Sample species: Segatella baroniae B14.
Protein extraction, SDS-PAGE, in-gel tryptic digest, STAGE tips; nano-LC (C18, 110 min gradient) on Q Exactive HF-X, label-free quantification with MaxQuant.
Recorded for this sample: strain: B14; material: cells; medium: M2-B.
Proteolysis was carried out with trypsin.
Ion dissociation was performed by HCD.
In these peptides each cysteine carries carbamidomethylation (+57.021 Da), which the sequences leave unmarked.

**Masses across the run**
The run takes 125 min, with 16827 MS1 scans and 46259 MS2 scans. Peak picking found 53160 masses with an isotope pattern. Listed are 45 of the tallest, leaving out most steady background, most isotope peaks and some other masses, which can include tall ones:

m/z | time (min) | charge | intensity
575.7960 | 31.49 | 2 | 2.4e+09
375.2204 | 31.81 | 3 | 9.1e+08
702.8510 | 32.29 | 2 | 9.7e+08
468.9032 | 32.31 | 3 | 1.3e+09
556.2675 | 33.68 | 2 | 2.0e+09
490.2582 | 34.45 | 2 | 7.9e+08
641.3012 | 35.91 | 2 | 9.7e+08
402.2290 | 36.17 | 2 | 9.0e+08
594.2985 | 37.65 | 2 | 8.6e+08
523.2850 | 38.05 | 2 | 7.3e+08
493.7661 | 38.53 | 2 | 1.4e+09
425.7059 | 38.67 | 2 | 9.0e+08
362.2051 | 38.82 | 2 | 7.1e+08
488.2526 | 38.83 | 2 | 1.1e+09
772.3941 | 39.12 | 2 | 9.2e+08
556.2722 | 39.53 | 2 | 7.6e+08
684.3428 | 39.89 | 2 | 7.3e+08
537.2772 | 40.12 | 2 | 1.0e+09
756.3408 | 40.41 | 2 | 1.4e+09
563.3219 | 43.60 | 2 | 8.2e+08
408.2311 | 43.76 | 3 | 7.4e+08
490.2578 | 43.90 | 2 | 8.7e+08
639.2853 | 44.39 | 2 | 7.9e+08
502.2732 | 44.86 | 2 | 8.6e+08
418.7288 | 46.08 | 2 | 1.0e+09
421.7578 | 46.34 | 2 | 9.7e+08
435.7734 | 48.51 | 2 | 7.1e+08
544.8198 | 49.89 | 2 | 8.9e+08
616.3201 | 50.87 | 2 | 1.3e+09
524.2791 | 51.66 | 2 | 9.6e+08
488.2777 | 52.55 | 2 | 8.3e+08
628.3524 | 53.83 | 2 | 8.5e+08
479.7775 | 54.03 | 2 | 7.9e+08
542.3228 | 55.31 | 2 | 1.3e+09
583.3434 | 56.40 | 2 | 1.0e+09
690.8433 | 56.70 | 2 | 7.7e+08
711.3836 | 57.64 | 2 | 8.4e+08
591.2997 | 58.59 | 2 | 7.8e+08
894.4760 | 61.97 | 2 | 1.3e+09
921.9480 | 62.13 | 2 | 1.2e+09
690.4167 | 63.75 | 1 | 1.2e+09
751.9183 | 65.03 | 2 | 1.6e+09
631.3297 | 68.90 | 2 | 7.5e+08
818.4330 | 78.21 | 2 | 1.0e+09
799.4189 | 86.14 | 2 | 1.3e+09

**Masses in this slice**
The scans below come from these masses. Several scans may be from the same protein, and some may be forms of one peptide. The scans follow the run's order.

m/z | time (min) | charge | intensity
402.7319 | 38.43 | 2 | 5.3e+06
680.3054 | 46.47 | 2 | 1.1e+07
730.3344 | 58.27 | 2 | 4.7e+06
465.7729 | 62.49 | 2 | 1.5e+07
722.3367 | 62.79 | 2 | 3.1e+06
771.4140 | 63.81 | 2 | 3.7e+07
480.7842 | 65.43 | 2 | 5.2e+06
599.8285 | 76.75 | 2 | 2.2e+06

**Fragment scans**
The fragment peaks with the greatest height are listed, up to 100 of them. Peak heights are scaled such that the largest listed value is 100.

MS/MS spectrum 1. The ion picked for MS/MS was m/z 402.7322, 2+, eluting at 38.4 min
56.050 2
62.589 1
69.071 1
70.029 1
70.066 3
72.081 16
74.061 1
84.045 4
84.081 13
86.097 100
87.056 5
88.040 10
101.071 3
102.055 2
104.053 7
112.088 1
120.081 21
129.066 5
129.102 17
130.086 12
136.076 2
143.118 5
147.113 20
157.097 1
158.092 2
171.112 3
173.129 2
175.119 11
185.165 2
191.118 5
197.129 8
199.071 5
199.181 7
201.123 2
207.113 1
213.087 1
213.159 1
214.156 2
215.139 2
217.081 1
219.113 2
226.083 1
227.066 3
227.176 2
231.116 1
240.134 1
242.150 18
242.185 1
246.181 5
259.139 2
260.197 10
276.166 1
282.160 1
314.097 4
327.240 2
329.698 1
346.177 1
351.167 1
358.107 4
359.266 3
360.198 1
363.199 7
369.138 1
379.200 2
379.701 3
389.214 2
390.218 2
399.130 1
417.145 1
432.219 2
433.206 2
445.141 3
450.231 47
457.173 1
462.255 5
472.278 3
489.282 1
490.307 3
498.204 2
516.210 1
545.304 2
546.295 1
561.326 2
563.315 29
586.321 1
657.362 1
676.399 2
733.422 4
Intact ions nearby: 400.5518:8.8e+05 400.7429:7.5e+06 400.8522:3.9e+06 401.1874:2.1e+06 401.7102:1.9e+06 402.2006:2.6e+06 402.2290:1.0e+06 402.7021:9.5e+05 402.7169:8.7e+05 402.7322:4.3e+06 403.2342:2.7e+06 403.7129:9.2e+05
Matches: {"AGLLSSTR": "almost certain, 99%"}
Source protein: Uncharacterized protein (PBR_1967, D8DWD7, Segatella baroniae)
Matched peaks:
74.061	immonium T
86.097	immonium L/I
101.071	a2
112.088	immonium R-NH3
129.066	b2
143.118	int. GL-CO
158.092	y1-NH3
171.112	int. GL
173.129	int. LS-CO
175.119	y1
199.181	int. LL-CO
201.123	int. LS
214.156	a3
227.176	int. LL
242.150	b3
259.139	y2-NH3
276.166	y2
282.160	y5^2
329.698	y6-H2O^2
363.199	y3
432.219	y4-H2O
433.206	y4-NH3
450.231	y4
545.304	y5-H2O
563.315	y5
676.399	y6
733.422	y7

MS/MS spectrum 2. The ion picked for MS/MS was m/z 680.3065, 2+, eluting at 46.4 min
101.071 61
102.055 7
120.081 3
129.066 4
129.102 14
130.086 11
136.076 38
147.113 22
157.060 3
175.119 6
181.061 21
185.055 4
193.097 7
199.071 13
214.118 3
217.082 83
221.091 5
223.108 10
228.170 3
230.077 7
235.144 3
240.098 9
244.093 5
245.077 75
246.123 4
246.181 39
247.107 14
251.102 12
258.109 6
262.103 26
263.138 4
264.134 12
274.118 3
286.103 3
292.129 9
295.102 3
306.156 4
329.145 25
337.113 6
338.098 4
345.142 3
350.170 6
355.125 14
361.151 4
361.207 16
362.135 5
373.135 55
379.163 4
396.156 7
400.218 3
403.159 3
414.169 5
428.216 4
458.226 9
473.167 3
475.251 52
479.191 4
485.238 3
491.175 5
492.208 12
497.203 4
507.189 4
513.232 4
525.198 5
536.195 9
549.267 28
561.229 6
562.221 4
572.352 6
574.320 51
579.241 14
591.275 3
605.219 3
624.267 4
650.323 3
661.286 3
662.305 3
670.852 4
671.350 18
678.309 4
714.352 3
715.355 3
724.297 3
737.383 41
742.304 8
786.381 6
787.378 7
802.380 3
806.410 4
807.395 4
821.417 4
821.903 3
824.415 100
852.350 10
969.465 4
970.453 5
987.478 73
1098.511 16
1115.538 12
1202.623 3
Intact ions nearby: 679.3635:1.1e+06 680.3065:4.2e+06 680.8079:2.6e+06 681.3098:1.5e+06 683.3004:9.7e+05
Matches: {"DEQYSYVNDVK": "almost certain, 99%"}
Source protein: Uncharacterized protein (PBR_1967, D8DWD7, Segatella baroniae)
Matched peaks:
101.071	immonium Q
102.055	immonium E
129.102	y1-H2O
130.086	y1-NH3
136.076	immonium Y
147.113	y1
214.118	int. VN
217.082	a2
223.108	int. YS-CO
228.170	y2-H2O
230.077	int. ND
235.144	int. YV-CO
240.098	int. EQ-H2O
245.077	b2
246.181	y2
251.102	int. YS
258.109	int. EQ
263.138	int. YV
264.134	int. QY-CO
292.129	int. QY
329.145	int. VND
345.142	a3
350.170	int. SYV
355.125	b3-H2O
361.151	int. QYS-H2O
361.207	y3
373.135	b3
379.163	int. QYS
428.216	int. VNDV
458.226	y4-NH3
475.251	y4
485.238	y8-H2O^2
492.208	int. YVND
513.232	int. YSYV
536.195	b4
549.267	y9-H2O^2
574.320	y5
605.219	b5-H2O
737.383	y6
806.410	y7-H2O
807.395	y7-NH3
824.415	y7
969.465	y8-H2O
970.453	y8-NH3
987.478	y8
1098.511	y9-NH3
1115.538	y9

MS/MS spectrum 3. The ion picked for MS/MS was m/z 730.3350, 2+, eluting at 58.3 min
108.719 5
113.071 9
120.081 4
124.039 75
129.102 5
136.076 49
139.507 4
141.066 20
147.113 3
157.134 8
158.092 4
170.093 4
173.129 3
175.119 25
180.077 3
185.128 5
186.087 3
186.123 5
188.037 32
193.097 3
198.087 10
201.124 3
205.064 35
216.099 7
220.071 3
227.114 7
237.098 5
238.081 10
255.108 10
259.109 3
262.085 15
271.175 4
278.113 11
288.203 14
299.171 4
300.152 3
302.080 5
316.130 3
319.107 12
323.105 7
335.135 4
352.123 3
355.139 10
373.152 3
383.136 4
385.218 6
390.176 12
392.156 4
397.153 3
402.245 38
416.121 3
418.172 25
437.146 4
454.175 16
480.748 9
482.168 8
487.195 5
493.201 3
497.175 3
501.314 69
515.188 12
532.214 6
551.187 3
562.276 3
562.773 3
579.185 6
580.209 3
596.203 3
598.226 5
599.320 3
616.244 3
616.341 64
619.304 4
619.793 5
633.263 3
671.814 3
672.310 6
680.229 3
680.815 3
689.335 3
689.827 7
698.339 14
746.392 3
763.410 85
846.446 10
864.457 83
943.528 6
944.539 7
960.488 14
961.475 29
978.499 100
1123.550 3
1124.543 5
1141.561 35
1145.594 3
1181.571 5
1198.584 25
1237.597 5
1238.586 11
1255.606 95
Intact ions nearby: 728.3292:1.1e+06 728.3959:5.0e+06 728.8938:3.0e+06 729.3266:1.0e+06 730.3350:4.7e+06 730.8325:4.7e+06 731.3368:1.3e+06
Matches: {"GM(ox)GGYNTFDVNLR": "almost certain, 99%"}
Source protein: Uncharacterized protein (PBR_1967, D8DWD7, Segatella baroniae)
Matched peaks:
120.081	immonium F
136.076	immonium Y
141.066	b2-CH4SO
158.092	y1-NH3
175.119	y1
198.087	b3-CH4SO
205.064	b2
216.099	int. NT
255.108	b4-CH4SO
262.085	b3
271.175	y2-NH3
278.113	int. YN
288.203	y2
319.107	b4
335.135	int. GYN
385.218	y3-NH3
392.156	int. GGYN
402.245	y3
418.172	b5-CH4SO
454.175	a5
480.748	y8-H2O^2
482.168	b5
501.314	y4
532.214	b6-CH4SO
562.276	y9-H2O^2
562.773	y9-NH3^2
579.185	b6-NH3
599.320	y5-NH3
616.341	y5
619.304	y11-H2O^2
619.793	y11-NH3^2
633.263	b7-CH4SO
680.229	b7-NH3
698.339	precursor-CH4SO^2
763.410	y6
846.446	y7-H2O
864.457	y7
960.488	y8-H2O
961.475	y8-NH3
978.499	y8
1123.550	y9-H2O
1124.543	y9-NH3
1141.561	y9
1198.584	y10
1237.597	y11-H2O
1238.586	y11-NH3
1255.606	y11

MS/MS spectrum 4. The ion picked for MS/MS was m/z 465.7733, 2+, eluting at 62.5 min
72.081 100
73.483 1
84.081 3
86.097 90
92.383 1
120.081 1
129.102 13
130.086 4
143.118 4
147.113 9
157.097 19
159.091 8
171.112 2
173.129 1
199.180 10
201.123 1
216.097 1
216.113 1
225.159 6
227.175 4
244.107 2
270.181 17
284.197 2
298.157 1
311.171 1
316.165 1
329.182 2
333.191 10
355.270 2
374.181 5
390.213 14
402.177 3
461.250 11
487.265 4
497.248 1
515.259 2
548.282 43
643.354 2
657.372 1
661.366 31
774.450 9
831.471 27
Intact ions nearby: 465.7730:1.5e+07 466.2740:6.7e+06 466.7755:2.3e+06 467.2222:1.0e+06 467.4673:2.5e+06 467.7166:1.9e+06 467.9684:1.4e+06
Matches: {"VGLLSAGWK": "almost certain, 99%"}
Source protein: Uncharacterized protein (PBR_1967, D8DWD7, Segatella baroniae)
Matched peaks:
72.081	immonium V
84.081	immonium K-NH3
86.097	immonium L/I
129.102	a2
130.086	y1-NH3
143.118	int. GL-CO
147.113	y1
157.097	b2
159.091	immonium W
171.112	int. GL
173.129	int. LS-CO
199.180	int. LL-CO
201.123	int. LS
216.097	int. SAG
216.113	int. GW-CO
227.175	int. LL
244.107	int. GW
270.181	b3
284.197	int. GLL
316.165	y2-NH3
329.182	int. LSAG
333.191	y2
390.213	y3
402.177	int. SAGW
461.250	y4
548.282	y5
643.354	y6-H2O
661.366	y6
774.450	y7
831.471	y8

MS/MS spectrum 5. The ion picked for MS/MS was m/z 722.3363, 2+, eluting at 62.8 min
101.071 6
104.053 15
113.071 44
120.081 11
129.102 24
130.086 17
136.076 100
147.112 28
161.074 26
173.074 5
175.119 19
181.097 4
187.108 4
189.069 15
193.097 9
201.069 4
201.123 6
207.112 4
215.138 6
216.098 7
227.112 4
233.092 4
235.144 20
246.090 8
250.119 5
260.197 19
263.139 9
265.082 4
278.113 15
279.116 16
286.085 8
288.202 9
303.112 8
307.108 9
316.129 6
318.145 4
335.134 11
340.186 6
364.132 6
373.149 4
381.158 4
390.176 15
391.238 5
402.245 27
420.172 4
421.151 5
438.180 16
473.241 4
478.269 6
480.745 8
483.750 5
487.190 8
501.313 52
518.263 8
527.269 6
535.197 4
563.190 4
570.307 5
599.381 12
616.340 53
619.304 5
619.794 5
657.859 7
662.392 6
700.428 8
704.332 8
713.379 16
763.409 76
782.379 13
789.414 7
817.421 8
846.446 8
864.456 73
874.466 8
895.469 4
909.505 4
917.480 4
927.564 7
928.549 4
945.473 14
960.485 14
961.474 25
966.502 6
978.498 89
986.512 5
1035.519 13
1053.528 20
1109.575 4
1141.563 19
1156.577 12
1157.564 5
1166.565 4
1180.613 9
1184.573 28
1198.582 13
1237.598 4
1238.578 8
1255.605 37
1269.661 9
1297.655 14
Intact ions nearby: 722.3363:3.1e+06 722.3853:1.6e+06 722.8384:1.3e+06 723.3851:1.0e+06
Against scan 3, this peptide measures about 16.00 Da lighter. Recurring here: scan 3's y4, y5, y6, y7, y8, y9, y10 and y11. Moved by the same mass: scan 3's b2 to 189.069, b3 to 246.090, b4 to 303.112.
Matches: {"GMGGYNTFDVNLR": "almost certain, 99%"}
Source protein: Uncharacterized protein (PBR_1967, D8DWD7, Segatella baroniae)
Matched peaks:
104.053	immonium M
120.081	immonium F
136.076	immonium Y
161.074	a2
175.119	y1
189.069	b2
216.098	int. NT
246.090	b3
250.119	int. YN-CO
278.113	int. YN
288.202	y2
303.112	b4
335.134	int. GYN
402.245	y3
480.745	y8-H2O^2
501.313	y4
563.190	b6-NH3
616.340	y5
619.304	y11-H2O^2
619.794	y11-NH3^2
763.409	y6
846.446	y7-H2O
864.456	y7
960.485	y8-H2O
961.474	y8-NH3
978.498	y8
1141.563	y9
1198.582	y10
1237.598	y11-H2O
1238.578	y11-NH3
1255.605	y11
Further peaks fit a co-eluting peptide: ENGLRPDLASMLK [z=2] - y1 147.112, y2 260.197, y3 391.238, y4 478.269, y6 662.392, b7 782.379, y8 874.466, b9 966.502, b10 1053.528, b11 1184.573, b12 1297.655

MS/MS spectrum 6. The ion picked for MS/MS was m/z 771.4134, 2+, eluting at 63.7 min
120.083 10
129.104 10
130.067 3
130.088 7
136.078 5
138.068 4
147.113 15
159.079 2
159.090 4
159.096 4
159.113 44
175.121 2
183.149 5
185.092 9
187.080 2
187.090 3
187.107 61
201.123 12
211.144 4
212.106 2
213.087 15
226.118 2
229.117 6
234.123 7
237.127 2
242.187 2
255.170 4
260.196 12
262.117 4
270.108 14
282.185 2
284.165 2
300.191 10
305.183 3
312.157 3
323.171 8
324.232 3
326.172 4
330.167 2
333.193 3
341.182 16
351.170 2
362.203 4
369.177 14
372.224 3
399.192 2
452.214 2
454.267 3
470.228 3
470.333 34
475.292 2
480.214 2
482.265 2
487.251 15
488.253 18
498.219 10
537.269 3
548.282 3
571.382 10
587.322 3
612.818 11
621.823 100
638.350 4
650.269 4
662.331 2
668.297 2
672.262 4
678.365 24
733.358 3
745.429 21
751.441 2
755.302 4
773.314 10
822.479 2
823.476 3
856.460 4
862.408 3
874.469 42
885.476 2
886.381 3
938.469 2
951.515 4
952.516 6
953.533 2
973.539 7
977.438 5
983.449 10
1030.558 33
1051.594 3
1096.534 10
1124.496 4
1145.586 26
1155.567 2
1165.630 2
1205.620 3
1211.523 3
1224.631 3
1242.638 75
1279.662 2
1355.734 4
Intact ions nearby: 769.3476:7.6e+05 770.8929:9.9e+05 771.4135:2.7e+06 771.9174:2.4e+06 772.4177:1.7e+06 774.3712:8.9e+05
Matches: unassigned

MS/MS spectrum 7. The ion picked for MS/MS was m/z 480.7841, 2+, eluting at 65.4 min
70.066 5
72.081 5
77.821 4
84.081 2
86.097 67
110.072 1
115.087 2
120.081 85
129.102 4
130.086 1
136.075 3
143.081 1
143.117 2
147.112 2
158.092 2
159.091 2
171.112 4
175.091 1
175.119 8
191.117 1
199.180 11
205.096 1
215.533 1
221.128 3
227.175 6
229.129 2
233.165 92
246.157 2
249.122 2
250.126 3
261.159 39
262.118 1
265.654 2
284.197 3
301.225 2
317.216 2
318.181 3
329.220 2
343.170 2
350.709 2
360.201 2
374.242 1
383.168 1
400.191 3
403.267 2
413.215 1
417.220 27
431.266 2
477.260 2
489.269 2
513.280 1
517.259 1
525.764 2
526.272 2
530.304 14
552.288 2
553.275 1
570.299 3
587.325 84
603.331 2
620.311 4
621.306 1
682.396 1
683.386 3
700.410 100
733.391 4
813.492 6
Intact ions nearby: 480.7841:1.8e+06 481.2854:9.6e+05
Matches: {"FLLGLGNAR": "almost certain, 99%"}
Source protein: Uncharacterized protein (PBR_1967, D8DWD7, Segatella baroniae)
Matched peaks:
86.097	immonium L/I
120.081	immonium F
143.117	int. LG-CO
158.092	y1-NH3
171.112	int. LG
175.119	y1
199.180	int. LL-CO
227.175	int. LL
229.129	y2-NH3
233.165	a2
246.157	y2
261.159	b2
265.654	y5^2
284.197	int. LLG
343.170	y3-NH3
350.709	y7^2
360.201	y3
374.242	b3
400.191	y4-NH3
403.267	a4
417.220	y4
431.266	b4
513.280	y5-NH3
530.304	y5
570.299	y6-NH3
587.325	y6
683.386	y7-NH3
700.410	y7
813.492	y8

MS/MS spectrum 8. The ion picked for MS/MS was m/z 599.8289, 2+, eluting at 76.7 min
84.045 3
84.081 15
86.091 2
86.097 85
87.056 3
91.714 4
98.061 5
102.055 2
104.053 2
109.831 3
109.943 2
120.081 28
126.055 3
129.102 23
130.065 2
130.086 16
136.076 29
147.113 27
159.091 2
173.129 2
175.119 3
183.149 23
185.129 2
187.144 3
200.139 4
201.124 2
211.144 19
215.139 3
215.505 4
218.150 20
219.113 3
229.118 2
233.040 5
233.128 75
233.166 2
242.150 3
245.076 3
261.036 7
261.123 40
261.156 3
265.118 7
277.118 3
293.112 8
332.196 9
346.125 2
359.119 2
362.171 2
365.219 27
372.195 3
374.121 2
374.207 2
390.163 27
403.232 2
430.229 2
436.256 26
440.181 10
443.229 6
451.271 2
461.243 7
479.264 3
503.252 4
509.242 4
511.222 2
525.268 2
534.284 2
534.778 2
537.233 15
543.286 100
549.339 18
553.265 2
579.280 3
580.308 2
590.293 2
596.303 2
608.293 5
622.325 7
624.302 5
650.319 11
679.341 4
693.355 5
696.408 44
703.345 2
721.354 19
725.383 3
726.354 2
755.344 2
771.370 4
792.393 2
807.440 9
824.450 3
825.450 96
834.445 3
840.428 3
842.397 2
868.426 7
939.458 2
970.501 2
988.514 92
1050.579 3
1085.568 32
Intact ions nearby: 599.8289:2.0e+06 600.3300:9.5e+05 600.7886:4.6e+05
Matches: {"IPYEFLAFAK": "almost certain, 99%"}
Source protein: Uncharacterized protein (PBR_1967, D8DWD7, Segatella baroniae)
Matched peaks:
84.045	immonium E-H2O
84.081	immonium K-NH3
86.097	immonium L/I
102.055	immonium E
120.081	immonium F
129.102	y1-H2O
130.086	y1-NH3
136.076	immonium Y
147.113	y1
183.149	a2
185.129	int. LA
200.139	y2-H2O
201.124	y2-NH3
211.144	b2
218.150	y2
219.113	int. AF
233.128	int. PY-CO
261.123	int. PY
265.118	int. YE-CO
277.118	int. EF
293.112	int. YE
332.196	int. FLA
365.219	y3
374.207	b3
390.163	int. PYE
403.232	int. LAFA
436.256	y4
440.181	int. YEF
479.264	int. FLAF
503.252	b4
534.284	y9-H2O^2
534.778	y9-NH3^2
537.233	int. PYEF
543.286	y9^2
549.339	y5
553.265	int. YEFL
622.325	a5
650.319	b5
696.408	y6
721.354	int. PYEFLA
807.440	y7-H2O
825.450	y7
834.445	b7
970.501	y8-H2O
988.514	y8
1085.568	y9

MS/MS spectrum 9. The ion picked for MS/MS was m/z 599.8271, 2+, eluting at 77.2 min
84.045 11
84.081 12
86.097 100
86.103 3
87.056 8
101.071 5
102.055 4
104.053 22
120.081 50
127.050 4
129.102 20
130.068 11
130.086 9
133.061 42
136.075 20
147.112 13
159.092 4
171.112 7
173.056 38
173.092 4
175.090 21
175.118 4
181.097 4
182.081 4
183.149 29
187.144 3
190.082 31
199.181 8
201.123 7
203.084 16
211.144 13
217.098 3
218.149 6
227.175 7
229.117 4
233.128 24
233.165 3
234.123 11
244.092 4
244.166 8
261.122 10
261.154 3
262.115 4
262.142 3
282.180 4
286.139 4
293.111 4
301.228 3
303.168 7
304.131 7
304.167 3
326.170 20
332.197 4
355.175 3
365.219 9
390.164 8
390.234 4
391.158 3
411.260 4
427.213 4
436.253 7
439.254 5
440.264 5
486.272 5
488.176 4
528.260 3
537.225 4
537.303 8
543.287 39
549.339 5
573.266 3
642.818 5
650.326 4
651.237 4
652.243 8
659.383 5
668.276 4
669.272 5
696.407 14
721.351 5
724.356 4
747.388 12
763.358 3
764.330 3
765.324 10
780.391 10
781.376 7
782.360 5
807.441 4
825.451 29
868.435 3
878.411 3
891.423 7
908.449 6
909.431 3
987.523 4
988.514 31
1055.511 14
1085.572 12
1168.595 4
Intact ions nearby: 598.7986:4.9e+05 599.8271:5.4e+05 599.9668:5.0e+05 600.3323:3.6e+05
The same precursor as scan 8. Recurring here: that scan's y3, y4, y5, y6, y7, y8, y9 and y9^2.
Matches: {"IPYEFLAFAK": "almost certain, 99%"}
Source protein: Uncharacterized protein (PBR_1967, D8DWD7, Segatella baroniae)
Matched peaks:
84.045	immonium E-H2O
84.081	immonium K-NH3
86.097	immonium L/I
102.055	immonium E
120.081	immonium F
129.102	y1-H2O
130.086	y1-NH3
136.075	immonium Y
147.112	y1
183.149	a2
201.123	y2-NH3
211.144	b2
218.149	y2
332.197	int. FLA
365.219	y3
390.164	int. PYE
436.253	y4
543.287	y9^2
549.339	y5
650.326	b5
696.407	y6
721.351	int. PYEFLA
807.441	y7-H2O
825.451	y7
988.514	y8
1085.572	y9

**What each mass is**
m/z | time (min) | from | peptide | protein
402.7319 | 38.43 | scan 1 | AGLLSSTR | Uncharacterized protein (D8DWD7)
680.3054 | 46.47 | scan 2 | DEQYSYVNDVK | Uncharacterized protein (D8DWD7)
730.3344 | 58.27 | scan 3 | GM(ox)GGYNTFDVNLR | Uncharacterized protein (D8DWD7)
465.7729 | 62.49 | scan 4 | VGLLSAGWK | Uncharacterized protein (D8DWD7)
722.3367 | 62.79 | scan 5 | GMGGYNTFDVNLR | Uncharacterized protein (D8DWD7)
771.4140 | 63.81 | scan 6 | unknown | -
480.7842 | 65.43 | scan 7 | FLLGLGNAR | Uncharacterized protein (D8DWD7)
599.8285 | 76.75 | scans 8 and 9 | IPYEFLAFAK | Uncharacterized protein (D8DWD7)

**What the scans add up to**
- Scans 1, 2, 3, 4, 5, 7, 8 and 9: 6 peptides of Uncharacterized protein (PBR_1967, D8DWD7, Segatella baroniae). These scans cover residues 117-138, 145-154, 196-204, 248-258 and 376-383 of its 465 residues.